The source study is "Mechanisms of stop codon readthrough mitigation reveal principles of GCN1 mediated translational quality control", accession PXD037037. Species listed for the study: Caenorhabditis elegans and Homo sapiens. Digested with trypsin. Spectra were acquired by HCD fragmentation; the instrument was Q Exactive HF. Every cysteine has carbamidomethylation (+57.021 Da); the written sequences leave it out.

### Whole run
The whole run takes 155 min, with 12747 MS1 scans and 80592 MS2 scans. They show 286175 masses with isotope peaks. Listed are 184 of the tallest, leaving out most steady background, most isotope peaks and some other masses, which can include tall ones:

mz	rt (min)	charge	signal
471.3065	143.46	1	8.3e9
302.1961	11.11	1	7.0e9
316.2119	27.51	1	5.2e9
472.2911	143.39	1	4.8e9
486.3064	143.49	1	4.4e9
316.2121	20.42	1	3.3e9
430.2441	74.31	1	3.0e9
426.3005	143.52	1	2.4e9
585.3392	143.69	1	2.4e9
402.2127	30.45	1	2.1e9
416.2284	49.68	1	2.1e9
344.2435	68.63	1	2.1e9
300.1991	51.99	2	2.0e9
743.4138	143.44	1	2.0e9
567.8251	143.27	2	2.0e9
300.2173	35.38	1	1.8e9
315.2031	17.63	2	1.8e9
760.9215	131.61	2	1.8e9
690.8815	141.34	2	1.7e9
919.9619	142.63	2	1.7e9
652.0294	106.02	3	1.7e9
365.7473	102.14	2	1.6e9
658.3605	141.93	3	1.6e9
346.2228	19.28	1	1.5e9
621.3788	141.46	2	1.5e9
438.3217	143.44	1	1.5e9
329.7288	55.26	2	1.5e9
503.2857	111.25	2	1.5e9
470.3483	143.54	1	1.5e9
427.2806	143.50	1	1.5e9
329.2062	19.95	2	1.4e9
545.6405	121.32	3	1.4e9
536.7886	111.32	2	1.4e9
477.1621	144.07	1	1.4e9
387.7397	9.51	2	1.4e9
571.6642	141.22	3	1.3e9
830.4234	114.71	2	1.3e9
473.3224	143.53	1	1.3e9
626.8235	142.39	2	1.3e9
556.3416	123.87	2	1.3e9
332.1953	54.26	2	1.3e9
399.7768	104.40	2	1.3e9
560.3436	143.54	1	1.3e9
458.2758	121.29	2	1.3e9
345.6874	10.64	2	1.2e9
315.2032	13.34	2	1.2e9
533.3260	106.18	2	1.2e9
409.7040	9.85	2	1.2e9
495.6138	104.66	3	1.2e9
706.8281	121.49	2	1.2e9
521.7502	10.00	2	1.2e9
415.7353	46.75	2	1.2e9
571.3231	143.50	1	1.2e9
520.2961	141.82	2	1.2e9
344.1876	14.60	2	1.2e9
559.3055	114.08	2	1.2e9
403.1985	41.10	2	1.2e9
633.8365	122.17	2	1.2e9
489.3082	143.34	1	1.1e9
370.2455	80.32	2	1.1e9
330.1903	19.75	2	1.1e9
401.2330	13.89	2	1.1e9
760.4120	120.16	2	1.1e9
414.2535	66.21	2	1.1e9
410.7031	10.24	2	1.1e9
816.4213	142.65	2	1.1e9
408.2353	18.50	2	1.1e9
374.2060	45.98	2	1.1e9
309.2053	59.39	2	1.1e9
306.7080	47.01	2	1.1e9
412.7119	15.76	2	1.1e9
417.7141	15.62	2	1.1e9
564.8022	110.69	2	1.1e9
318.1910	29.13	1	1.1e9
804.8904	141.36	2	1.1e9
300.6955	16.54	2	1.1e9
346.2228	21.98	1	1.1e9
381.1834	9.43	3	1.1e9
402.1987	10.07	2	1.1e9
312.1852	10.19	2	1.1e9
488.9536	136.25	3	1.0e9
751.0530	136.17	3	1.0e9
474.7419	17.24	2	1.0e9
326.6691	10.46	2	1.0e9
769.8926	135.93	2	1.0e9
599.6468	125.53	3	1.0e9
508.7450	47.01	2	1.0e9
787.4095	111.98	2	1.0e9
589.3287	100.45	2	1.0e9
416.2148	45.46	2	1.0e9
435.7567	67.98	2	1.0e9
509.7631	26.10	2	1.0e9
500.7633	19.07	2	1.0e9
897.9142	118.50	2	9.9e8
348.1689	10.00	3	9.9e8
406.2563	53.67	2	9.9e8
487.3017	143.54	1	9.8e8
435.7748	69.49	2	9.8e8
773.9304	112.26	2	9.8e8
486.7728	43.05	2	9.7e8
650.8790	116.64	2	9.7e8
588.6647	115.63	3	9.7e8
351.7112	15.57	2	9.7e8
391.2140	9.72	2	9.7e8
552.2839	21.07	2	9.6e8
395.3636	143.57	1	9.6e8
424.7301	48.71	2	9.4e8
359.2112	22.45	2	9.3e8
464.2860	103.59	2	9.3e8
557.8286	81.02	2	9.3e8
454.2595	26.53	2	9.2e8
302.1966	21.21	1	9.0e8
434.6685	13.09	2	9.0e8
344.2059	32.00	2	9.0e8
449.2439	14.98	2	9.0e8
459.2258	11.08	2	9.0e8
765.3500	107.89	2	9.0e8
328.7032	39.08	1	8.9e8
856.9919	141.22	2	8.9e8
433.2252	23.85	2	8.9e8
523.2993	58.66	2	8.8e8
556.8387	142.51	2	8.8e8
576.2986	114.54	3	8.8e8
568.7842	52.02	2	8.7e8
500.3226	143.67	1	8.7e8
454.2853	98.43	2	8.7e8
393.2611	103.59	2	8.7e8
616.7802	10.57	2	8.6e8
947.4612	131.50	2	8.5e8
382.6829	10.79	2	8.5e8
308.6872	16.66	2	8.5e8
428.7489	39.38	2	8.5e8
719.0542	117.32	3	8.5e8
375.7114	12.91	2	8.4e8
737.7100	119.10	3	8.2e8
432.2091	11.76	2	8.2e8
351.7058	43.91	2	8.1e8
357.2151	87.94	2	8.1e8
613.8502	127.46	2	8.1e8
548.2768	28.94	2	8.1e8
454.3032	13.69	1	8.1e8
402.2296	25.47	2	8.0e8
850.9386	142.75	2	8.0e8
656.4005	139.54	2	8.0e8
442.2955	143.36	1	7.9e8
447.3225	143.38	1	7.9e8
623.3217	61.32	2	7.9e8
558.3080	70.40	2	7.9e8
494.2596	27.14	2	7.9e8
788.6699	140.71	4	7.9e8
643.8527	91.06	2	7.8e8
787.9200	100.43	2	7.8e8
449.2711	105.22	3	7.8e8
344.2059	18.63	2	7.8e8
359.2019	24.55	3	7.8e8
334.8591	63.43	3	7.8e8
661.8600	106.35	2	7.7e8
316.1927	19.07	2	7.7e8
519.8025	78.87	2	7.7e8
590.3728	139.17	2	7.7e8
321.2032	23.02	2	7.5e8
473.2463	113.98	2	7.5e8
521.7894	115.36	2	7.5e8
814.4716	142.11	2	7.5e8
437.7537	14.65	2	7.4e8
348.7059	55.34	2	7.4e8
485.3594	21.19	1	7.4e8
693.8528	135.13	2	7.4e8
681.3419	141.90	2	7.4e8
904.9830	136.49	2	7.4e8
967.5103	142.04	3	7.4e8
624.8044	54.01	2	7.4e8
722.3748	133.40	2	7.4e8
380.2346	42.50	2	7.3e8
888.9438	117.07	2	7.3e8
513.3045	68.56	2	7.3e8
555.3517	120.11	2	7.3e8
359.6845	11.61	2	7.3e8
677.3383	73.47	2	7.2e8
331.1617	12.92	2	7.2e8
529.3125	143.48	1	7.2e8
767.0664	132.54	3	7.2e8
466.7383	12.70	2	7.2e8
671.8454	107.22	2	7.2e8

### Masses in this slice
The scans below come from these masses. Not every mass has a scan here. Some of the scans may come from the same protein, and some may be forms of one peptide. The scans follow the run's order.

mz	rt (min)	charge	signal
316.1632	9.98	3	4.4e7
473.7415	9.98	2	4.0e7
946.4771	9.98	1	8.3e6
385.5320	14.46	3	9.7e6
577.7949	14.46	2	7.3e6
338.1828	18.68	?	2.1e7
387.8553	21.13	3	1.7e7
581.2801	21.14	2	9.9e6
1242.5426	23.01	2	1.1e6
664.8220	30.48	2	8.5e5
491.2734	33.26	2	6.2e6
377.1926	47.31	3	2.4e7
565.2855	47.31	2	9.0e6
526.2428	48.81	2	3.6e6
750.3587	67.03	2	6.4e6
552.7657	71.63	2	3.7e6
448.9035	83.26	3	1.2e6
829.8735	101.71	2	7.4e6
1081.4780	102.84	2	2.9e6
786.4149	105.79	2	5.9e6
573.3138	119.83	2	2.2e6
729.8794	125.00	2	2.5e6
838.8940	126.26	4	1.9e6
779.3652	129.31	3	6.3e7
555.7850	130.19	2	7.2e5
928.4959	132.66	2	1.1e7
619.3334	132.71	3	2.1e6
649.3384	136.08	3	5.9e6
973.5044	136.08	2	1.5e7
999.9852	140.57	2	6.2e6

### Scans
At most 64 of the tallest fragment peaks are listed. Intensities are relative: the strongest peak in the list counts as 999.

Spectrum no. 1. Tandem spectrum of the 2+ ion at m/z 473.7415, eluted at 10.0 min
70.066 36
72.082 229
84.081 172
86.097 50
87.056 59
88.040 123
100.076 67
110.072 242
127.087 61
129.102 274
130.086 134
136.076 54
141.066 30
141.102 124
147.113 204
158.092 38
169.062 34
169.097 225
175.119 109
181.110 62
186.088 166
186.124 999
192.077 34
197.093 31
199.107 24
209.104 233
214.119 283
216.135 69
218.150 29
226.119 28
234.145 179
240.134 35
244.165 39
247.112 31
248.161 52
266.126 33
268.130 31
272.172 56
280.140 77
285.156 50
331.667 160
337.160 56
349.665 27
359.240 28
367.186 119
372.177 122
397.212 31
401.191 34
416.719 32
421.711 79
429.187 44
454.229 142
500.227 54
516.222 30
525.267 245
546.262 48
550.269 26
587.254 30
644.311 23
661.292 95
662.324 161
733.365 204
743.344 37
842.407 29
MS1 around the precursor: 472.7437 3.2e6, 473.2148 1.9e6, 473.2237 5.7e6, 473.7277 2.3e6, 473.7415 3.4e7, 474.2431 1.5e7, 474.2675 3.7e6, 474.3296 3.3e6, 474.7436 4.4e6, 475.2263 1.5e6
Assigned peaks: [(72.082, "V immonium"), (84.081, "K-NH3 immonium"), (87.056, "a(1)"), (110.072, "H immonium"), (129.102, "y(1)-H2O"), (130.086, "y(1)-NH3"), (136.076, "Y immonium"), (147.113, "y(1)"), (181.110, "int. AH-CO"), (186.124, "a(2)"), (197.093, "b(2)-NH3"), (209.104, "int. AH"), (214.119, "b(2)"), (216.135, "y(2)-H2O"), (234.145, "y(2)"), (266.126, "int. HAG"), (268.130, "b(3)-NH3"), (280.140, "int. AHA"), (285.156, "b(3)"), (331.667, "y(6)²⁺"), (337.160, "int. AHAG"), (367.186, "y(7)²⁺"), (397.212, "y(3)"), (416.719, "y(8)²⁺"), (429.187, "int. HAGY"), (454.229, "y(4)"), (525.267, "y(5)"), (550.269, "b(6)"), (644.311, "y(6)-H2O"), (662.324, "y(6)"), (733.365, "y(7)")]
Assignment: NVAHAGYSK
Reliability: almost certain, 99%

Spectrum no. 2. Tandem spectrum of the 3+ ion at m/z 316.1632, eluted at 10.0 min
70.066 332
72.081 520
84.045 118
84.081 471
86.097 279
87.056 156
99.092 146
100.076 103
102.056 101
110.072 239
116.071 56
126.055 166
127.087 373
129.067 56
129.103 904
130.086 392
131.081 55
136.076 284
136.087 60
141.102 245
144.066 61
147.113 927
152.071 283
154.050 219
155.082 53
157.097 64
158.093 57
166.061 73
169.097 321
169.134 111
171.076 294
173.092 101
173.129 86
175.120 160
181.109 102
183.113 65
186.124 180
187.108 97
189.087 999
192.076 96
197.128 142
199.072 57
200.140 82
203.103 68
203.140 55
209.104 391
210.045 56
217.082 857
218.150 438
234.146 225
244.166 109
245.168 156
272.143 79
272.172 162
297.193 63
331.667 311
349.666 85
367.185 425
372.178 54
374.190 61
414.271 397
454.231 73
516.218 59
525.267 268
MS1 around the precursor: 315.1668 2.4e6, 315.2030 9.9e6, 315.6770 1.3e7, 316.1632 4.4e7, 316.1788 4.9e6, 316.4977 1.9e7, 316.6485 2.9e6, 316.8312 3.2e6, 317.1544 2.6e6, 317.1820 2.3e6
Same neutral mass as scan 1, in a different charge state and at about the same time. Shared peaks include that scan's y(1), y(2), y(4), y(5), y(6)²⁺ and y(7)²⁺.
Assigned peaks: [(72.081, "V immonium"), (84.081, "K-NH3 immonium"), (87.056, "a(1)"), (110.072, "H immonium"), (129.103, "y(1)-H2O"), (130.086, "y(1)-NH3"), (136.076, "Y immonium"), (147.113, "y(1)"), (186.124, "a(2)"), (234.146, "y(2)"), (331.667, "y(6)²⁺"), (367.185, "y(7)²⁺"), (454.231, "y(4)"), (525.267, "y(5)")]
Assignment: NVAHAGYSK
Reliability: almost certain, 99%

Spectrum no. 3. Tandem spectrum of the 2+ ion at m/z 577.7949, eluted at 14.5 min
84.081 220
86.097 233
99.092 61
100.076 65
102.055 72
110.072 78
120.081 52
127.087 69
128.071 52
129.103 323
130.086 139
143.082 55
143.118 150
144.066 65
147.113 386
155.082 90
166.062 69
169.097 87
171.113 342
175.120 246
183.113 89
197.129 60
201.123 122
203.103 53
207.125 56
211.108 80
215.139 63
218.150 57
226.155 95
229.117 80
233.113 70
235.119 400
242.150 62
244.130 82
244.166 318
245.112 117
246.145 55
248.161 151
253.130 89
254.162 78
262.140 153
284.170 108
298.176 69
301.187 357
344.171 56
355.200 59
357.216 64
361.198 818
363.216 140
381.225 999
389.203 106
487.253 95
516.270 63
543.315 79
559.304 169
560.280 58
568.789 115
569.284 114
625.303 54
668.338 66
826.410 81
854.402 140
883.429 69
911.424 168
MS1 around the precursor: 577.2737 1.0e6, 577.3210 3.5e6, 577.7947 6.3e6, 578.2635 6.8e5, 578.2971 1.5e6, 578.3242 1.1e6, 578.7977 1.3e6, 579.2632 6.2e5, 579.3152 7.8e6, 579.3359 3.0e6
Assigned peaks: [(84.081, "K-NH3 immonium"), (102.055, "E immonium"), (129.103, "y(1)-H2O"), (130.086, "y(1)-NH3"), (147.113, "y(1)"), (226.155, "y(2)-H2O"), (244.130, "y(5)²⁺"), (244.166, "y(2)"), (254.162, "b(2)"), (301.187, "y(3)"), (487.253, "y(5)"), (568.789, "p-H2O²⁺"), (569.284, "p-NH3²⁺"), (668.338, "b(6)"), (826.410, "a(8)"), (854.402, "b(8)"), (883.429, "a(9)"), (911.424, "b(9)")]
Assignment: PREGVEGEGPK
Reliability: almost certain, 99%

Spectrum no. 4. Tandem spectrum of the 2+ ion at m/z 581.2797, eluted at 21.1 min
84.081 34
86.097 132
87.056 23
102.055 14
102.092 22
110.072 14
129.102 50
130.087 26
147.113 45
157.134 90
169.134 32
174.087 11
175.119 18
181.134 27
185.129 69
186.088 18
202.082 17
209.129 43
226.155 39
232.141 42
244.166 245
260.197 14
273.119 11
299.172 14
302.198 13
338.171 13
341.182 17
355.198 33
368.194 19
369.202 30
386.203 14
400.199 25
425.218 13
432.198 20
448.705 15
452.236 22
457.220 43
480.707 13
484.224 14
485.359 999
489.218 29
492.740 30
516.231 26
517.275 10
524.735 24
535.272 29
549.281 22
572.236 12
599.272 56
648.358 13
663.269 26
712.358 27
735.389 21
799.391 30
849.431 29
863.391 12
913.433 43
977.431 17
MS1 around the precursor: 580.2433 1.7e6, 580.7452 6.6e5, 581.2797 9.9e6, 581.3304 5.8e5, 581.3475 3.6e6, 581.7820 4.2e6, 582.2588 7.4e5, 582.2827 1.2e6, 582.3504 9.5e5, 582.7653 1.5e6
Assigned peaks: [(86.097, "L/I immonium"), (87.056, "N immonium"), (110.072, "H immonium"), (157.134, "a(2)"), (175.119, "y(1)"), (185.129, "b(2)"), (232.141, "y(2)"), (273.119, "int. ANS"), (299.172, "b(3)"), (368.194, "b(4)-H2O"), (369.202, "y(3)"), (386.203, "b(4)"), (400.199, "y(7)-CH4SO²⁺"), (432.198, "y(7)²⁺"), (452.236, "y(4)-CH4SO"), (457.220, "y(8)-CH4SO²⁺"), (480.707, "y(8)-NH3²⁺"), (489.218, "y(8)²⁺"), (492.740, "y(9)-CH4SO²⁺"), (516.231, "y(4)"), (524.735, "y(9)²⁺"), (549.281, "p-CH4SO²⁺"), (599.272, "y(5)-CH4SO"), (663.269, "y(5)"), (712.358, "y(6)-CH4SO"), (799.391, "y(7)-CH4SO"), (863.391, "y(7)"), (913.433, "y(8)-CH4SO"), (977.431, "y(8)")]
Assignment: LANSLM[+15.9949]M[+15.9949]HGR
Reliability: almost certain, 99%

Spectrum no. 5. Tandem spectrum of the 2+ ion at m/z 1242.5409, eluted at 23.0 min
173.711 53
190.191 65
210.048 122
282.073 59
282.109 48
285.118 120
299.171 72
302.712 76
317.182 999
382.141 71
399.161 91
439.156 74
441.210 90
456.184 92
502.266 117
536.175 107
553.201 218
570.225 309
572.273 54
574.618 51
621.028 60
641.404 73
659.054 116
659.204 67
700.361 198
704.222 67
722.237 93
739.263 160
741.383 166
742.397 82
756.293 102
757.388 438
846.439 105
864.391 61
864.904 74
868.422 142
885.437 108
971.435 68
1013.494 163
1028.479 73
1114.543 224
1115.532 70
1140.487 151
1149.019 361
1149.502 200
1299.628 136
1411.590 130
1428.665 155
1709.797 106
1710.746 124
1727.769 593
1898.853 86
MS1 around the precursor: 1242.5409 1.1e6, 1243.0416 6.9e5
Assigned peaks: [(572.273, "y(4)"), (700.361, "y(5)"), (757.388, "y(6)"), (1710.746, "y(15)")]
Assignment: EICLCPM[+15.9949]SSNSQTSDGKFYDK selected as M+1
Reliability: about even, 55%

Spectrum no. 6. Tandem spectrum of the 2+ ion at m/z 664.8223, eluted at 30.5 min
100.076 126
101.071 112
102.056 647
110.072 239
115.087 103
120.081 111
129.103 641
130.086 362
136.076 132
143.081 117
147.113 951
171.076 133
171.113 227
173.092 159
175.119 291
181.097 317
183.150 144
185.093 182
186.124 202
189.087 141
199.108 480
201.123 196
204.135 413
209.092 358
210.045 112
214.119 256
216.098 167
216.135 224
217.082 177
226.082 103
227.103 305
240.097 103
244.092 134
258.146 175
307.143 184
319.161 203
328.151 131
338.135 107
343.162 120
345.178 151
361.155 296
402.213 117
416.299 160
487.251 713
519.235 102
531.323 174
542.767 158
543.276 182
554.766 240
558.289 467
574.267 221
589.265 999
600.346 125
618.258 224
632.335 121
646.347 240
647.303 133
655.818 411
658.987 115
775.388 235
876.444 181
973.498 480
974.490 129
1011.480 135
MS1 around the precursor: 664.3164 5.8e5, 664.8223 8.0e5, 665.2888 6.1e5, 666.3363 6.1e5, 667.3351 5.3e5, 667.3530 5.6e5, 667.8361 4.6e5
Assigned peaks: [(102.056, "a(1)"), (129.103, "y(1)-H2O"), (130.086, "y(1)-NH3"), (147.113, "y(1)"), (199.108, "a(2)"), (209.092, "b(2)-H2O"), (227.103, "b(2)"), (328.151, "a(3)"), (338.135, "b(3)-H2O"), (416.299, "y(3)"), (487.251, "y(8)²⁺"), (531.323, "y(4)"), (542.767, "y(9)-H2O²⁺"), (646.347, "y(5)"), (655.818, "p-H2O²⁺"), (775.388, "y(6)"), (876.444, "y(7)"), (973.498, "y(8)")]
Assignment: EPEPTEDDRIK
Reliability: almost certain, 99%

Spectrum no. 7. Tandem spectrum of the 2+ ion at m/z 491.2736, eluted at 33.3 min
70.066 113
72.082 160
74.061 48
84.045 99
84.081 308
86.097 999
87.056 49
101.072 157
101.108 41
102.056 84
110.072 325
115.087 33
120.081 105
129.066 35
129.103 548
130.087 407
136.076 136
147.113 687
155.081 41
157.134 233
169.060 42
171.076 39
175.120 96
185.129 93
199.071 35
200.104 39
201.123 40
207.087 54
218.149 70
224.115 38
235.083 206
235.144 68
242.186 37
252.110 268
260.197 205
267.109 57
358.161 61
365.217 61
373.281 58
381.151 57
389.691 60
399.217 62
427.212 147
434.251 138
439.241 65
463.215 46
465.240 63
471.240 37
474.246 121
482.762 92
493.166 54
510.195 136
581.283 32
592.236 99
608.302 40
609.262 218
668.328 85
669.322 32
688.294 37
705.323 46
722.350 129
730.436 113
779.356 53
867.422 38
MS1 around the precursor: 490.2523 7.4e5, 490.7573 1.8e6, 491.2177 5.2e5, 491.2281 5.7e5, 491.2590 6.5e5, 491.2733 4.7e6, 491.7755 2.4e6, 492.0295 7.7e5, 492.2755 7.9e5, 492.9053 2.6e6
Assigned peaks: [(72.082, "V immonium"), (84.045, "E-H2O immonium"), (84.081, "K-NH3 immonium"), (86.097, "L/I immonium"), (87.056, "a(1)"), (101.108, "K immonium"), (102.056, "E immonium"), (110.072, "H immonium"), (129.103, "y(1)-H2O"), (130.087, "y(1)-NH3"), (147.113, "y(1)"), (224.115, "a(2)"), (235.083, "b(2)-NH3"), (242.186, "y(2)-H2O"), (252.110, "b(2)"), (260.197, "y(2)"), (267.109, "int. HE"), (358.161, "int. EEV"), (373.281, "y(3)"), (381.151, "b(3)"), (434.251, "y(7)²⁺"), (482.762, "p-NH3²⁺"), (493.166, "b(4)-NH3"), (510.195, "b(4)"), (592.236, "b(5)-NH3"), (609.262, "b(5)"), (705.323, "b(6)-NH3"), (722.350, "b(6)"), (730.436, "y(6)")]
Assignment: NHEEVLLK
Reliability: almost certain, 99%

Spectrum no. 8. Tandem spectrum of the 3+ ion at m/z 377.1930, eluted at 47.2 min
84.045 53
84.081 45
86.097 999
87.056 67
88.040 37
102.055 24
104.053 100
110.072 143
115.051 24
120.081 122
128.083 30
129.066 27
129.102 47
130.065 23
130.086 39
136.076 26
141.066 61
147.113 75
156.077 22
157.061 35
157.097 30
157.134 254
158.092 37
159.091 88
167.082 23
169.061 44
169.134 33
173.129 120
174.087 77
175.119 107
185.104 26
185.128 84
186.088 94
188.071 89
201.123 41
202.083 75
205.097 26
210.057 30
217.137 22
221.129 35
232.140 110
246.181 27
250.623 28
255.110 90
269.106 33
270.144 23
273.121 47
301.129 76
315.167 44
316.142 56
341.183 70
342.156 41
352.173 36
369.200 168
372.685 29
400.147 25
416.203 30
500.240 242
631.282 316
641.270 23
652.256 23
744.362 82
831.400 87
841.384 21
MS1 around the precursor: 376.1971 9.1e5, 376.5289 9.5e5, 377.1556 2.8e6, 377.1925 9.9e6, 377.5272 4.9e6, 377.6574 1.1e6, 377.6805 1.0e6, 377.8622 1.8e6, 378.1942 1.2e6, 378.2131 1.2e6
Compared with scan 4, this peptide measures about 31.99 Da lighter. Shared peaks include scan 4's b(2), y(1), y(2) and y(3). Shifted by that mass, divided by the ion's charge: scan 4's y(5) to 631.282, y(7) to 831.400, y(7)²⁺ to 416.203.
Assigned peaks: [(86.097, "L/I immonium"), (87.056, "N immonium"), (104.053, "M immonium"), (110.072, "H immonium"), (157.134, "a(2)"), (158.092, "y(1)-NH3"), (173.129, "int. SL-CO"), (174.087, "int. NS-CO"), (175.119, "y(1)"), (185.104, "y(3)²⁺"), (185.128, "b(2)"), (186.088, "int. AN"), (201.123, "int. SL"), (202.083, "int. NS"), (232.140, "y(2)"), (250.623, "y(4)²⁺"), (255.110, "int. ANS-H2O"), (269.106, "int. MH"), (273.121, "int. ANS"), (315.167, "int. NSL"), (316.142, "y(5)²⁺"), (352.173, "y(3)-NH3"), (369.200, "y(3)"), (372.685, "y(6)²⁺"), (400.147, "int. MMH"), (416.203, "y(7)²⁺"), (500.240, "y(4)"), (631.282, "y(5)"), (744.362, "y(6)"), (831.400, "y(7)")]
Assignment: LANSLMMHGR
Reliability: almost certain, 99%

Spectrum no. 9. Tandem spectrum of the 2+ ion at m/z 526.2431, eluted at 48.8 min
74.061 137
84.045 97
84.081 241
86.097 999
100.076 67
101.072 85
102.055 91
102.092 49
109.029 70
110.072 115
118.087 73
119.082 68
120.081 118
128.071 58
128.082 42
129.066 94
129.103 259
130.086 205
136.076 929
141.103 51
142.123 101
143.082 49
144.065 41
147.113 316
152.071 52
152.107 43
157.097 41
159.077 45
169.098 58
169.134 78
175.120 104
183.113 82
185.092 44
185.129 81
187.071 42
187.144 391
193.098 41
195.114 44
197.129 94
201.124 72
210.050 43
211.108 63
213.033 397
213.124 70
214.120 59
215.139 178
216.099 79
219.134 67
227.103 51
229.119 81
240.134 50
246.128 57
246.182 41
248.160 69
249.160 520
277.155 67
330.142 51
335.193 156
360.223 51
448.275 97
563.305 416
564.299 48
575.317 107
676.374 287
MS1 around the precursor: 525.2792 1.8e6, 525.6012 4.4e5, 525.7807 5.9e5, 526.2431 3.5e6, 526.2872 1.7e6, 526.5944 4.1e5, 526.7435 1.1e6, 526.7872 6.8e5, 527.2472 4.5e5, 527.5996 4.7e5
Assigned peaks: no assignments
Assignment: no confident match

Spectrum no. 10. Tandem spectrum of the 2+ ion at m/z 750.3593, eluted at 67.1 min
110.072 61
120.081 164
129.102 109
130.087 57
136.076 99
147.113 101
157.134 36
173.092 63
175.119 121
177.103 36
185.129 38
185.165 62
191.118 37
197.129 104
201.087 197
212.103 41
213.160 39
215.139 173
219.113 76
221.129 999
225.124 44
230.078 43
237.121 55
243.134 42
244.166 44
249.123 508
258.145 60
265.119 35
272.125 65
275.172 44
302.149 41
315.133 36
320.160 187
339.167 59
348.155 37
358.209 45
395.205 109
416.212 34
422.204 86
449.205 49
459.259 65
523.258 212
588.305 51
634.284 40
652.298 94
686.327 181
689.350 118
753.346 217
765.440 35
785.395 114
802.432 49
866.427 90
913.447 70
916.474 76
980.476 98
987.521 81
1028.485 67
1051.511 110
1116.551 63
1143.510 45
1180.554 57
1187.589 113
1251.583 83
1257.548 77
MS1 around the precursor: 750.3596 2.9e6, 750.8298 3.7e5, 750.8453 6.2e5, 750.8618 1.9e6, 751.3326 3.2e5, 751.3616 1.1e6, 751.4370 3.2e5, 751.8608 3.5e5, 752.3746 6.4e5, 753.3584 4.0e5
Assigned peaks: [(120.081, "F immonium"), (129.102, "y(1)-H2O"), (130.087, "y(1)-NH3"), (147.113, "y(1)"), (173.092, "int. AE-CO"), (191.118, "int. FA-CO"), (197.129, "int. LT-H2O"), (201.087, "int. AE"), (215.139, "int. LT"), (219.113, "int. FA"), (221.129, "a(2)"), (249.123, "b(2)"), (258.145, "y(2)-NH3"), (272.125, "int. AEA"), (275.172, "y(2)"), (302.149, "b(3)-H2O"), (315.133, "int. EAN"), (320.160, "b(3)"), (348.155, "int. FAE"), (358.209, "y(3)-CH4SO"), (422.204, "y(3)"), (449.205, "b(4)"), (459.259, "y(4)-CH4SO"), (523.258, "y(4)"), (634.284, "b(6)"), (652.298, "y(5)"), (689.350, "y(6)-CH4SO"), (753.346, "y(6)"), (802.432, "y(7)-CH4SO"), (866.427, "y(7)"), (916.474, "y(8)-CH4SO"), (980.476, "y(8)"), (1051.511, "y(9)"), (1116.551, "y(10)-CH4SO"), (1180.554, "y(10)"), (1187.589, "y(11)-CH4SO"), (1251.583, "y(11)")]
Assignment: TFAEANLTETM[+15.9949]QK
Reliability: almost certain, 99%

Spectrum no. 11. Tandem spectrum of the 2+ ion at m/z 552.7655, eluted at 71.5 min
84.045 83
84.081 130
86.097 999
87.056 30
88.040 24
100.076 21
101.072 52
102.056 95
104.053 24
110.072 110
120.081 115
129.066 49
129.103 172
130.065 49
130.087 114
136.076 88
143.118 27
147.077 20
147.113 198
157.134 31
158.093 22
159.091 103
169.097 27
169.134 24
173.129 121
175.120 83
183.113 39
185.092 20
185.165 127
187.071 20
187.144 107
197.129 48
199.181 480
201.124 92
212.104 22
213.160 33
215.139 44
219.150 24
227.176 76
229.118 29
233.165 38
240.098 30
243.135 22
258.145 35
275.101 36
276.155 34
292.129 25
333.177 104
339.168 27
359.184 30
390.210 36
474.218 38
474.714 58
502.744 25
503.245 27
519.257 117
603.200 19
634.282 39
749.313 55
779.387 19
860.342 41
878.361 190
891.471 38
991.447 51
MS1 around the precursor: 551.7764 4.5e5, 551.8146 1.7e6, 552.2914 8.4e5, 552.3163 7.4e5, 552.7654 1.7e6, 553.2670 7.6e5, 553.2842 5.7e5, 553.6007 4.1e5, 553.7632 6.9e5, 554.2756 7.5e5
Assigned peaks: [(84.045, "E-H2O immonium"), (84.081, "K-NH3 immonium"), (86.097, "L/I immonium"), (88.040, "D immonium"), (102.056, "E immonium"), (129.103, "y(1)-H2O"), (130.087, "y(1)-NH3"), (147.113, "y(1)"), (159.091, "W immonium"), (187.071, "int. GE"), (199.181, "a(2)"), (215.139, "int. IE-CO"), (227.176, "b(2)"), (243.135, "int. IE"), (258.145, "y(2)-H2O"), (276.155, "y(2)"), (333.177, "y(3)"), (519.257, "y(4)"), (634.282, "y(5)"), (749.313, "y(6)"), (860.342, "y(7)-H2O"), (878.361, "y(7)"), (991.447, "y(8)")]
Assignment: LIEDDWGEK
Reliability: almost certain, 99%

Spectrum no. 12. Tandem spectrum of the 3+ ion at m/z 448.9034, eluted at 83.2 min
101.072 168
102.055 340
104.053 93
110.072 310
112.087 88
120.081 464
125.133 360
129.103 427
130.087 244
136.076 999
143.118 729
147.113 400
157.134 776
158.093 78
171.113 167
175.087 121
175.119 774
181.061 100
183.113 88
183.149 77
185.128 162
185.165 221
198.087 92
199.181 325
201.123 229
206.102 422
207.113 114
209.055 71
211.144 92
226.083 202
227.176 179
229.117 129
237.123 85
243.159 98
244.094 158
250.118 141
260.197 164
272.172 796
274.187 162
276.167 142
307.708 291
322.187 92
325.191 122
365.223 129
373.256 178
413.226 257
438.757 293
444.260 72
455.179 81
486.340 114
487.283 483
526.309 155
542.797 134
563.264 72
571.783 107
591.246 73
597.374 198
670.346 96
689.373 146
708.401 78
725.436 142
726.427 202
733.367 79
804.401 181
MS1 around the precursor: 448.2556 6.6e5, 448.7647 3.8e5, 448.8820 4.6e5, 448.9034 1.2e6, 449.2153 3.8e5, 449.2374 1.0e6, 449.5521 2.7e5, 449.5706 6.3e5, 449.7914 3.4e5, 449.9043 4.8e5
Assigned peaks: [(101.072, "Q immonium"), (110.072, "H immonium"), (112.087, "R-NH3 immonium"), (136.076, "Y immonium"), (157.134, "a(2)"), (158.093, "y(1)-NH3"), (175.119, "y(1)"), (185.128, "b(2)"), (207.113, "y(3)²⁺"), (276.167, "y(2)"), (413.226, "y(3)"), (526.309, "y(4)"), (571.783, "y(9)-H2O²⁺"), (689.373, "y(5)"), (804.401, "y(6)")]
Assignment: AIQDLDYLHTR
Reliability: almost certain, 99%

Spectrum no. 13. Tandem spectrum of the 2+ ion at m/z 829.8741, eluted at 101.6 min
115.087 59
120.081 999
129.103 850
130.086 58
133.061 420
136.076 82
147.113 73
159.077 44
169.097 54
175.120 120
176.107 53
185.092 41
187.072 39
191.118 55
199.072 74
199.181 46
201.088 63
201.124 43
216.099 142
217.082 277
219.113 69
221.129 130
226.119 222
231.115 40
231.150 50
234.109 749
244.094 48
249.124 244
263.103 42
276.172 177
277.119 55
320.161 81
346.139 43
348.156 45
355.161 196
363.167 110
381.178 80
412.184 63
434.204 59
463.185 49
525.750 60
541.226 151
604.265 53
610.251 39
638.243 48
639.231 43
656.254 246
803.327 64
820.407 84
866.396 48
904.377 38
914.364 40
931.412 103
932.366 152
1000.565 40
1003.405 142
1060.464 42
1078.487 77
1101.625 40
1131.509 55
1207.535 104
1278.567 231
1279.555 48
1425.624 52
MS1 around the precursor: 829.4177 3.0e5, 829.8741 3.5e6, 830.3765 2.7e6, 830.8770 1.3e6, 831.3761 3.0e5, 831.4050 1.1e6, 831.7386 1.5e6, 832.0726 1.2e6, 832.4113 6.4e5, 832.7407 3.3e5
Assigned peaks: [(120.081, "F immonium"), (133.061, "y(1)"), (159.077, "int. EG-CO"), (187.072, "int. EG"), (191.118, "int. AF-CO"), (201.088, "int. EA"), (216.099, "y(2)-H2O"), (217.082, "y(2)-NH3"), (219.113, "int. AF"), (221.129, "int. FT-CO"), (226.119, "int. PQ"), (231.115, "int. FT-H2O"), (234.109, "y(2)"), (249.124, "int. FT"), (263.103, "int. DF"), (276.172, "b(2)"), (277.119, "int. FE"), (320.161, "int. AFT"), (348.156, "int. FEA"), (355.161, "int. PQE"), (363.167, "y(3)-H2O"), (381.178, "y(3)"), (412.184, "int. PQEG"), (434.204, "y(4)-H2O"), (463.185, "int. DFEA"), (541.226, "int. PQEGE"), (604.265, "b(10)²⁺"), (656.254, "int. PQEGED"), (931.412, "b(8)"), (1078.487, "b(9)"), (1207.535, "b(10)"), (1278.567, "b(11)"), (1425.624, "b(12)")]
Assignment: FKPQEGEDFEAFTN
Reliability: almost certain, 99%

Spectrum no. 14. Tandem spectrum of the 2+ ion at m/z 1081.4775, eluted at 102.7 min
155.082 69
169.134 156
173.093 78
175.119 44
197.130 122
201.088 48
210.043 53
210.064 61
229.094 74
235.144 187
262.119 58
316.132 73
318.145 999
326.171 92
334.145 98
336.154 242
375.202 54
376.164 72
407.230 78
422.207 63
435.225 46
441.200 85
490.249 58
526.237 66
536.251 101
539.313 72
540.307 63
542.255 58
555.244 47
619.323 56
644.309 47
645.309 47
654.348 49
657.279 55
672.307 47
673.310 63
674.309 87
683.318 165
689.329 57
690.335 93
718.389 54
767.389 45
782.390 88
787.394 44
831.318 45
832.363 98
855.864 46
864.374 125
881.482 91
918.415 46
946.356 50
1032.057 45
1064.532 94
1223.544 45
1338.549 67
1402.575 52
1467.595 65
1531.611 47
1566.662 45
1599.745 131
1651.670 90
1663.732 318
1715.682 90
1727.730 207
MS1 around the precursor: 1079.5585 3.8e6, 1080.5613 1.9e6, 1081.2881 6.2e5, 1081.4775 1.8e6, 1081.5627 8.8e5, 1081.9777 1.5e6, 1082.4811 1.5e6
Assigned peaks: [(155.082, "b(2)-H2O"), (173.093, "b(2)"), (318.145, "b(3)-H2O"), (326.171, "int. PVE"), (336.154, "b(3)"), (407.230, "a(4)"), (422.207, "y(3)"), (435.225, "b(4)"), (441.200, "int. PVED"), (536.251, "y(4)"), (555.244, "int. PVEDN"), (619.323, "y(5)-CH4SO"), (683.318, "y(5)"), (718.389, "y(6)-CH4SO"), (782.390, "y(6)"), (855.864, "y(14)-NH3²⁺"), (864.374, "y(14)²⁺"), (1223.544, "y(10)-CH4SO"), (1402.575, "y(11)"), (1531.611, "y(12)"), (1663.732, "y(14)-CH4SO"), (1727.730, "y(14)")]
Assignment: ATYVPVEDNM[+15.9949]EDVFNM[+15.9949]QK
Reliability: almost certain, 99%

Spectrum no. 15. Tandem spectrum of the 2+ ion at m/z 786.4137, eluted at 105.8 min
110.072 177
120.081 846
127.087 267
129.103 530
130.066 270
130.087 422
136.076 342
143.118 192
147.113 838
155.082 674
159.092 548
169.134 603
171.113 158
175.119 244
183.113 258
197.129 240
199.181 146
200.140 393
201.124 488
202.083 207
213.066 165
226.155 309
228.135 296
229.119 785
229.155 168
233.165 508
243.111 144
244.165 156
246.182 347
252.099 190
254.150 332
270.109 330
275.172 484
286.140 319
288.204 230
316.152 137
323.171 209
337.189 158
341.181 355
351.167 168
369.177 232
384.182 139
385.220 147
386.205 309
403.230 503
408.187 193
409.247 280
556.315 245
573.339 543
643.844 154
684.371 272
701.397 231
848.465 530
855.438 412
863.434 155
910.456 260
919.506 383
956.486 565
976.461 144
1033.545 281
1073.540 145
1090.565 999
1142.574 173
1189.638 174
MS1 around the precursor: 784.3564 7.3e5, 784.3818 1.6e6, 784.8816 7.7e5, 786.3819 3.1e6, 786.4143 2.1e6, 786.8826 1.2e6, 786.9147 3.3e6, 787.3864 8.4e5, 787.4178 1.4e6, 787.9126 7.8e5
Assigned peaks: [(120.081, "F immonium"), (127.087, "int. GP-CO"), (129.103, "y(1)-H2O"), (130.087, "y(1)-NH3"), (143.118, "int. GI-CO"), (147.113, "y(1)"), (155.082, "int. GP"), (169.134, "int. PV-CO"), (171.113, "int. GI"), (197.129, "int. PV"), (200.140, "y(2)-H2O"), (201.124, "a(2)"), (229.119, "b(2)"), (243.111, "int. GNA"), (254.150, "int. GPV"), (270.109, "int. DGP"), (275.172, "y(3)"), (286.140, "b(3)"), (369.177, "int. DGPV"), (385.220, "y(4)-H2O"), (386.205, "y(4)-NH3"), (403.230, "y(4)"), (556.315, "y(6)-NH3"), (573.339, "y(6)"), (643.844, "y(13)²⁺"), (684.371, "y(7)-NH3"), (701.397, "y(7)"), (848.465, "y(8)"), (919.506, "y(9)"), (1033.545, "y(10)"), (1073.540, "y(11)-NH3"), (1090.565, "y(11)"), (1189.638, "y(12)")]
Assignment: IDGPVGNAFQGIQGAK
Reliability: almost certain, 99%

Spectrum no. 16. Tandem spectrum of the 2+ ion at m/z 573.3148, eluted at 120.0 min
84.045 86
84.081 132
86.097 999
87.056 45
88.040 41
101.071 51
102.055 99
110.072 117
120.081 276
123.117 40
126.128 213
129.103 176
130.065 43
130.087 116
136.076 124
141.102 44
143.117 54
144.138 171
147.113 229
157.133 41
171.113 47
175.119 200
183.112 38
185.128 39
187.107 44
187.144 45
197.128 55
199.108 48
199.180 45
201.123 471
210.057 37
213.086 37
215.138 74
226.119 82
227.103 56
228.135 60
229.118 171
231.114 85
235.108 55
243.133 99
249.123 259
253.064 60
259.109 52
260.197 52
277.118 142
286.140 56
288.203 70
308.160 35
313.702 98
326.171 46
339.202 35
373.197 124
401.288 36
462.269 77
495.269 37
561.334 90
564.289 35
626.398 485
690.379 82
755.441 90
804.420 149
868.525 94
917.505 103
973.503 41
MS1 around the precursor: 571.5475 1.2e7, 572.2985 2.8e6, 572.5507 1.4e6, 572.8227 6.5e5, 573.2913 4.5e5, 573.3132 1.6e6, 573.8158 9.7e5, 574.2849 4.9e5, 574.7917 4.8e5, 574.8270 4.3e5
Assigned peaks: [(84.045, "E-H2O immonium"), (86.097, "L/I immonium"), (87.056, "N immonium"), (88.040, "a(1)"), (102.055, "E immonium"), (175.119, "y(1)"), (201.123, "a(2)"), (229.118, "b(2)"), (288.203, "y(2)"), (462.269, "y(4)"), (561.334, "y(5)"), (690.379, "y(6)"), (804.420, "y(7)"), (917.505, "y(8)")]
Assignment: DILNEVSSIR
Reliability: almost certain, 99%

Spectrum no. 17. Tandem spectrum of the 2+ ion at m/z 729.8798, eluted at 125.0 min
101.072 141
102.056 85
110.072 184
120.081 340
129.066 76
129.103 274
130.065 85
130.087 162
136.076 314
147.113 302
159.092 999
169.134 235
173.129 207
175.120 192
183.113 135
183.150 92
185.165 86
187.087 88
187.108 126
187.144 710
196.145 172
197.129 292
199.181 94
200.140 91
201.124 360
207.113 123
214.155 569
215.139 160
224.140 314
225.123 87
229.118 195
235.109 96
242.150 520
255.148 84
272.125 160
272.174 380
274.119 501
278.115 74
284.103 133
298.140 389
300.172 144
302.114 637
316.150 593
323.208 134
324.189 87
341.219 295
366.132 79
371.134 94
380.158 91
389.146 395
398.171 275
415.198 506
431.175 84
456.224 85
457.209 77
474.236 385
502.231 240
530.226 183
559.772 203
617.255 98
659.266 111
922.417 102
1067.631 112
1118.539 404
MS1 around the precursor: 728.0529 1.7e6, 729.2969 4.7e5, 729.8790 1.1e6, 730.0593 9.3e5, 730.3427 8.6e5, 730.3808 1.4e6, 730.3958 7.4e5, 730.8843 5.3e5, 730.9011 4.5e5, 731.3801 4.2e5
Assigned peaks: [(101.072, "a(1)"), (102.056, "E immonium"), (129.103, "y(1)-H2O"), (130.087, "y(1)-NH3"), (147.113, "y(1)"), (159.092, "W immonium"), (214.155, "a(2)"), (224.140, "b(2)-H2O"), (225.123, "b(2)-NH3"), (242.150, "b(2)"), (323.208, "b(3)-H2O"), (324.189, "b(3)-NH3"), (341.219, "b(3)"), (415.198, "int. PVW[+31.9898]"), (530.226, "int. PVW[+31.9898]D"), (559.772, "y(9)²⁺"), (659.266, "int. PVW[+31.9898]DE"), (922.417, "y(7)"), (1118.539, "y(9)")]
Assignment: QLVPVW[+31.9898]DELAEK
Reliability: less likely, 35%

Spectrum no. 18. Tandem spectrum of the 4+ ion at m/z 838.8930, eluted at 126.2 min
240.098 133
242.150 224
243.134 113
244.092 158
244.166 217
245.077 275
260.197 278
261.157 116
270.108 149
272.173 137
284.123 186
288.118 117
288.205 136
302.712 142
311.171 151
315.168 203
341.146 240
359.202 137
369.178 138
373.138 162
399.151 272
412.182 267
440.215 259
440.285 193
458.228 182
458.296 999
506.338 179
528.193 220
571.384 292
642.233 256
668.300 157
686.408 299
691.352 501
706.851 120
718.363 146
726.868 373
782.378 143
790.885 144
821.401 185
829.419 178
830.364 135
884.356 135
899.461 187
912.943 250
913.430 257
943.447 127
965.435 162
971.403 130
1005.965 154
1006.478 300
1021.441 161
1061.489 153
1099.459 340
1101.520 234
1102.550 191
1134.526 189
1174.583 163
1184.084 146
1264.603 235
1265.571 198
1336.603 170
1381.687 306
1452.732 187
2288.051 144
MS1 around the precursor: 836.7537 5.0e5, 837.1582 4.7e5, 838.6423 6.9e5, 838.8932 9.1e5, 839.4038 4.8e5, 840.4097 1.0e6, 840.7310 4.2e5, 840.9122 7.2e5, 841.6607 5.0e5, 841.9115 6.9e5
Assigned peaks: [(242.150, "b(3)"), (243.134, "int. LE"), (244.092, "int. EN"), (245.077, "int. DE"), (260.197, "y(2)"), (270.108, "int. ASE-H2O"), (284.123, "int. PAD"), (288.118, "int. ASE"), (311.171, "b(4)-H2O"), (373.138, "int. DEQ"), (399.151, "int. PADD"), (440.215, "b(5)-H2O"), (440.285, "y(4)-H2O"), (458.228, "b(5)"), (458.296, "y(4)"), (528.193, "int. PADDE"), (571.384, "y(5)"), (642.233, "int. PADDEN"), (686.408, "y(6)"), (691.352, "y(13)²⁺"), (718.363, "y(14)-NH3²⁺"), (726.868, "y(14)²⁺"), (782.378, "y(15)-NH3²⁺"), (790.885, "y(15)²⁺"), (912.943, "y(17)²⁺"), (965.435, "y(27)³⁺"), (1005.965, "y(19)²⁺"), (1061.489, "y(20)-H2O²⁺"), (1099.459, "b(11)"), (1184.084, "y(22)²⁺"), (1381.687, "y(13)"), (1452.732, "y(14)")]
Assignment: AVASEPADDENLESVDEQAGGDESHIDIPTLK selected as M+1
Reliability: highly likely, 90%

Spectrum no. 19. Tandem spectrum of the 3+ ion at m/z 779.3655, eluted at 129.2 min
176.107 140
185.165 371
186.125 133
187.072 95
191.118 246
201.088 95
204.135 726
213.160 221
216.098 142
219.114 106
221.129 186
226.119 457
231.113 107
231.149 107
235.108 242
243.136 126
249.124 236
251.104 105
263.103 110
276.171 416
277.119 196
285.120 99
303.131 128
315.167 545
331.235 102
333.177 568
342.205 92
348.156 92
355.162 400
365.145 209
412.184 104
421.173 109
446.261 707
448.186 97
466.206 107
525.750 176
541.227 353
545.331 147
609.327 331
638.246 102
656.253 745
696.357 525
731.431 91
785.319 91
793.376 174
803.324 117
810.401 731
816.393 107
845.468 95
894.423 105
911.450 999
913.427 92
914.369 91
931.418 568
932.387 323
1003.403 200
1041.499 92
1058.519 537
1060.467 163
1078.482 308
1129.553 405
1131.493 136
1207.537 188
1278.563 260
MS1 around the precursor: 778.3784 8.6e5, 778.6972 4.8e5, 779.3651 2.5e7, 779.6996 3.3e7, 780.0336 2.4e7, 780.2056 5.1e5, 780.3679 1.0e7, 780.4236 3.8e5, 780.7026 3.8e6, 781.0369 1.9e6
Compared with scan 13, the neutral mass is about 677.34 Da heavier. Recurring here: scan 13's b(2), b(8), b(9), b(10) and b(11). Moved by the same mass: scan 13's y(1) to 810.401 (y(7) here), y(2) to 911.450 (y(8) here), y(3) to 1058.519 (y(9) here).
Assigned peaks: [(186.125, "y(2)-H2O"), (187.072, "int. EG"), (191.118, "int. AF-CO"), (201.088, "int. EA"), (204.135, "y(2)"), (216.098, "int. TN"), (219.114, "int. AF"), (221.129, "int. FT-CO"), (226.119, "int. PQ"), (231.113, "int. FT-H2O"), (235.108, "int. DF-CO"), (243.136, "int. LE"), (249.124, "int. FT"), (251.104, "int. SY"), (263.103, "int. DF"), (276.171, "b(2)"), (277.119, "int. FE"), (285.120, "int. TNS-H2O"), (303.131, "int. TNS"), (315.167, "y(3)-H2O"), (333.177, "y(3)"), (348.156, "int. FEA"), (355.162, "int. PQE"), (365.145, "int. NSY"), (412.184, "int. PQEG"), (446.261, "y(4)"), (466.206, "b(8)²⁺"), (541.227, "int. PQEGE"), (609.327, "y(5)"), (656.253, "int. PQEGED"), (696.357, "y(6)"), (793.376, "y(7)-NH3"), (810.401, "y(7)"), (816.393, "b(7)"), (894.423, "y(8)-NH3"), (911.450, "y(8)"), (931.418, "b(8)"), (1041.499, "y(9)-NH3"), (1058.519, "y(9)"), (1060.467, "b(9)-H2O"), (1078.482, "b(9)"), (1129.553, "y(10)"), (1207.537, "b(10)"), (1278.563, "b(11)")]
Assignment: FKPQEGEDFEAFTNSYLEGK
Reliability: almost certain, 99%
Looks chimeric with: VLEAGGLDCDM[+15.9949]ENANSVVDALK, 3+, precursor 779.37. Ions: b(2) 213.160, y(3) 331.235, b(3) 342.205, y(5) 545.331, y(7) 731.431

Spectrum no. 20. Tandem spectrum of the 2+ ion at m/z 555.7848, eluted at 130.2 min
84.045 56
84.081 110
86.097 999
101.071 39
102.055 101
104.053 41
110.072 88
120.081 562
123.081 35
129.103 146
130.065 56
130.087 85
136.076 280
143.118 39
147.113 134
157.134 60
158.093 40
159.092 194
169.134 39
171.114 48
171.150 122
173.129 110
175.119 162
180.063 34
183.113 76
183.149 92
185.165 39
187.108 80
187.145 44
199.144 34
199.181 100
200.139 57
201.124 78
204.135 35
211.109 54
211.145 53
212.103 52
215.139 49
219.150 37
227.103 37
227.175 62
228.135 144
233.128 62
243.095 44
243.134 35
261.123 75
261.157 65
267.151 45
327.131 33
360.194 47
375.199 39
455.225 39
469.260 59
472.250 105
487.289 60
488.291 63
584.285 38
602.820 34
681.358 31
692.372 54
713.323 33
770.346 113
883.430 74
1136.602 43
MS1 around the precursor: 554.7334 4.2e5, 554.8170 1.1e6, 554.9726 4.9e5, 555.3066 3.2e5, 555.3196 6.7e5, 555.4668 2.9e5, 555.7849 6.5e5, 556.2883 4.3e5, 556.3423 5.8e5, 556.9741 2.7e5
Assigned peaks: [(84.045, "E-H2O immonium"), (86.097, "L/I immonium"), (102.055, "E immonium"), (120.081, "F immonium"), (158.093, "y(1)-NH3"), (175.119, "y(1)"), (200.139, "a(2)"), (211.109, "b(2)-NH3"), (228.135, "b(2)"), (469.260, "y(3)"), (584.285, "y(4)"), (713.323, "y(5)"), (770.346, "y(6)"), (883.430, "y(7)")]
Assignment: LNLGEDFFR
Reliability: almost certain, 99%

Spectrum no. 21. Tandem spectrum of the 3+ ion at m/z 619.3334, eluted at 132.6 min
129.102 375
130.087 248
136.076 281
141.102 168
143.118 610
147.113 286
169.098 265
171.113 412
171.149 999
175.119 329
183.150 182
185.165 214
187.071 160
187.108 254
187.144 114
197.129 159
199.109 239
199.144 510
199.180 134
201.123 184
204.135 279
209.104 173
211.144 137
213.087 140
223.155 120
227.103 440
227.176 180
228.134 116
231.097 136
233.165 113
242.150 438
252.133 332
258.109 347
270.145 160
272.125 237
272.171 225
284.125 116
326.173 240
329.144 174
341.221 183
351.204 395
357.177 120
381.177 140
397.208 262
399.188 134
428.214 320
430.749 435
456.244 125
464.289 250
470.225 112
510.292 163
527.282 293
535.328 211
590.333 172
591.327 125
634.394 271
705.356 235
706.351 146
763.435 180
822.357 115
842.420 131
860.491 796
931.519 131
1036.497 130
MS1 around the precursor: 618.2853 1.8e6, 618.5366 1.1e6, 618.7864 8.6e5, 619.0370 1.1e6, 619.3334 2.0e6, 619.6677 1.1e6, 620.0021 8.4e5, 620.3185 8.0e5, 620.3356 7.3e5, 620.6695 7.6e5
Assigned peaks: [(129.102, "y(1)-H2O"), (130.087, "y(1)-NH3"), (147.113, "y(1)"), (171.149, "a(2)"), (187.108, "y(2)-NH3"), (199.144, "b(2)"), (204.135, "y(2)"), (252.133, "int. PAT-H2O"), (258.109, "int. ADA"), (270.145, "int. PAT"), (326.173, "int. PEV"), (329.144, "int. ADAA"), (351.204, "y(3)"), (357.177, "int. VADA"), (397.208, "int. APEV"), (399.188, "int. PATE"), (430.749, "y(8)²⁺"), (456.244, "b(5)"), (464.289, "y(4)"), (470.225, "int. PATEA"), (510.292, "int. PEVAL"), (527.282, "b(6)"), (535.328, "y(5)"), (634.394, "y(6)"), (763.435, "y(7)"), (860.491, "y(8)"), (931.519, "y(9)")]
Assignment: VVADAAPATEAPEVALFGK
Reliability: almost certain, 99%

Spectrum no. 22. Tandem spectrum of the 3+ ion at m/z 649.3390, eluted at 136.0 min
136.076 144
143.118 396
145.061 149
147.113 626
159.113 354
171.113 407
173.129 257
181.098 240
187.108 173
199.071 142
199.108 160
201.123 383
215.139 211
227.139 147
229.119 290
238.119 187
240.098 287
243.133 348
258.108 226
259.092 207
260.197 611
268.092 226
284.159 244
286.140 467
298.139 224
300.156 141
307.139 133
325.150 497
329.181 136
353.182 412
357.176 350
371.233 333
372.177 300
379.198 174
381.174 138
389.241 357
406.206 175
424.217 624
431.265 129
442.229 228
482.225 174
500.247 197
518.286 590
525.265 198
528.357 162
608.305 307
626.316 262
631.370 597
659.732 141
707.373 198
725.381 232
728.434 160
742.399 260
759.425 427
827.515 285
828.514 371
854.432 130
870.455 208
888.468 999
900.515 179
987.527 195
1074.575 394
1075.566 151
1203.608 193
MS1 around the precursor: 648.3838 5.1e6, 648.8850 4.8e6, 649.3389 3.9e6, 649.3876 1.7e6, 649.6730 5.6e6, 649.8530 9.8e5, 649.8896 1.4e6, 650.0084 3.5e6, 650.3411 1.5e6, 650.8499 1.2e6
Assigned peaks: [(145.061, "b(2)"), (147.113, "y(1)"), (159.113, "int. SV-CO"), (171.113, "int. PT-CO"), (173.129, "int. TV-CO"), (181.098, "int. PT-H2O"), (187.108, "int. SV"), (199.108, "int. PT"), (201.123, "int. TV"), (215.139, "int. LE-CO"), (229.119, "int. VE"), (240.098, "int. EQ-H2O"), (243.133, "int. LE"), (258.108, "int. EQ"), (259.092, "int. EE"), (260.197, "y(2)"), (325.150, "b(4)-H2O"), (357.176, "int. VEQ"), (371.233, "y(3)-H2O"), (372.177, "int. LEE"), (389.241, "y(3)"), (424.217, "b(5)-H2O"), (442.229, "b(5)"), (518.286, "y(4)"), (525.265, "b(6)-H2O"), (626.316, "b(7)-H2O"), (631.370, "y(5)"), (725.381, "b(8)-H2O"), (742.399, "y(6)-NH3"), (759.425, "y(6)"), (854.432, "b(9)-H2O"), (870.455, "y(7)-H2O"), (888.468, "y(7)"), (987.527, "y(8)"), (1074.575, "y(9)"), (1203.608, "y(10)")]
Assignment: SGPTVTTVESVEQLEELK
Reliability: almost certain, 99%

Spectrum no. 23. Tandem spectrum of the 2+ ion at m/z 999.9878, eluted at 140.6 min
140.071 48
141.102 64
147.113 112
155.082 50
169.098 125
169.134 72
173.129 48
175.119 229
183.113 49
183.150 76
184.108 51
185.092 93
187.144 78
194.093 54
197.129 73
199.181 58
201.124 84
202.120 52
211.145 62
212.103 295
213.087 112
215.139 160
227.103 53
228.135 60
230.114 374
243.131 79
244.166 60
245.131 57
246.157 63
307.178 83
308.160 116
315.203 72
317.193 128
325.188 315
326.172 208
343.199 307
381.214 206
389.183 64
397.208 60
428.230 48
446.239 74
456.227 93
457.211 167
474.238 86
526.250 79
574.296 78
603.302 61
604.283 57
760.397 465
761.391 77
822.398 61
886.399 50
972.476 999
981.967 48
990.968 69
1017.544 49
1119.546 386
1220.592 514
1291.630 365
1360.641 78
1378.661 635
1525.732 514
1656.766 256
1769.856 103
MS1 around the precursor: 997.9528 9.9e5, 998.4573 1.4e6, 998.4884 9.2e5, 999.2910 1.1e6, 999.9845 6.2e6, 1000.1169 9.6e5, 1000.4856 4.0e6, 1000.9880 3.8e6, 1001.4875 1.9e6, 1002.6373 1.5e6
Assigned peaks: [(175.119, "y(1)"), (187.144, "int. TL-CO"), (197.129, "int. TL-H2O"), (202.120, "a(2)"), (212.103, "b(2)-H2O"), (213.087, "b(2)-NH3"), (215.139, "int. TL"), (228.135, "int. VQ"), (230.114, "b(2)"), (245.131, "int. LM"), (246.157, "y(2)"), (315.203, "a(3)"), (317.193, "y(3)"), (325.188, "b(3)-H2O"), (326.172, "b(3)-NH3"), (343.199, "b(3)"), (428.230, "y(4)-H2O"), (446.239, "y(4)"), (456.227, "b(4)-H2O"), (457.211, "b(4)-NH3"), (474.238, "b(4)"), (574.296, "y(5)"), (603.302, "b(5)-H2O"), (604.283, "b(5)-NH3"), (760.397, "y(7)"), (972.476, "y(9)"), (1119.546, "y(10)"), (1220.592, "y(11)"), (1291.630, "y(12)"), (1360.641, "y(13)-H2O"), (1378.661, "y(13)"), (1525.732, "y(14)"), (1656.766, "y(15)"), (1769.856, "y(16)")]
Assignment: QTLMFSATFPDSVQEAAR
Reliability: almost certain, 99%

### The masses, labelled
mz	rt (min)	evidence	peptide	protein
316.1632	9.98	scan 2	NVAHAGYSK	glh-1
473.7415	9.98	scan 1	NVAHAGYSK	glh-1
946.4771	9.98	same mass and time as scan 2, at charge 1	NVAHAGYSK	glh-1
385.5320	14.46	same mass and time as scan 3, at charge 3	PREGVEGEGPK	glh-1
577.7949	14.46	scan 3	PREGVEGEGPK	glh-1
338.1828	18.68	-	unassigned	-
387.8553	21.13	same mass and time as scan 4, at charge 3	LANSLM[+15.9949]M[+15.9949]HGR	rps-5
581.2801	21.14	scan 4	LANSLM[+15.9949]M[+15.9949]HGR	rps-5
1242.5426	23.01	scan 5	EICLCPM[+15.9949]SSNSQTSDGKFYDK selected as M+1 (uncertain)	ascc-1, if the peptide is right
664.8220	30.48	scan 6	EPEPTEDDRIK	ascc-1
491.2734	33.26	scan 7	NHEEVLLK	C01H6.8
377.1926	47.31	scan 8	LANSLMMHGR	rps-5
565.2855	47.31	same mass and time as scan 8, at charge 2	LANSLMMHGR	rps-5
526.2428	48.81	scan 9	unassigned	-
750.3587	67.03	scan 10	TFAEANLTETM[+15.9949]QK	glh-1
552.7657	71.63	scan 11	LIEDDWGEK	puf-12
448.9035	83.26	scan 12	AIQDLDYLHTR	tRNA (32-2'-O)-methyltransferase regulator THADA (W6RTG0)
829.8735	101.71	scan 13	FKPQEGEDFEAFTN	pdi-1
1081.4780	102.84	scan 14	ATYVPVEDNM[+15.9949]EDVFNM[+15.9949]QK	glh-1
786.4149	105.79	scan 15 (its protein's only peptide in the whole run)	IDGPVGNAFQGIQGAK	atg9 (rests on one peptide)
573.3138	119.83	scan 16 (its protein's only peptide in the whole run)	DILNEVSSIR	bli-6 (rests on one peptide)
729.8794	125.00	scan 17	QLVPVW[+31.9898]DELAEK (only a guess)	pdi-1, if the peptide is right
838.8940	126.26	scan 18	AVASEPADDENLESVDEQAGGDESHIDIPTLK selected as M+1	puf-12
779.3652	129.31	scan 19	FKPQEGEDFEAFTNSYLEGK	pdi-1
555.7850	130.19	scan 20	LNLGEDFFR	tRNA (32-2'-O)-methyltransferase regulator THADA (W6RTG0)
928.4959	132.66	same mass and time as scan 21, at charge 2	VVADAAPATEAPEVALFGK	rps-5
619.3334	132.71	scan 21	VVADAAPATEAPEVALFGK	rps-5
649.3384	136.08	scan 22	SGPTVTTVESVEQLEELK	pdi-1
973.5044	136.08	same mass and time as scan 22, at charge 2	SGPTVTTVESVEQLEELK	pdi-1
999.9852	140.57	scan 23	QTLMFSATFPDSVQEAAR	glh-1 (or a close relative)

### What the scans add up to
- Scans 1, 2, 3, 10, 14 and 23: 5 peptides of ATP-dependent RNA helicase glh-1 (glh-1, P34689). These scans cover residues 283-311, 342-363 and 530-547 of its 763 residues. 1 of the peptides could also come from a close relative.
- Scans 4, 8 and 21: 2 peptides of Small ribosomal subunit protein uS7 (rps-5, P49041). These scans cover residues 10-28 and 78-87 of its 210 residues.
- Scans 11 and 18: 2 peptides of Pumilio domain-containing protein 12 (puf-12, Q09622). These scans cover residues 174-205 and 543-551 of its 766 residues.
- Scans 12 and 20: 2 peptides of tRNA (32-2'-O)-methyltransferase regulator THADA (CELE_Y92H12A.5, W6RTG0). These scans cover residues 9-19 and 168-176 of its 1378 residues.
- Scans 13, 19 and 22: 3 peptides of Protein disulfide-isomerase 1 (pdi-1, Q17967). These scans cover residues 129-146 and 327-346 of its 485 residues. Scan 17 may belong here too.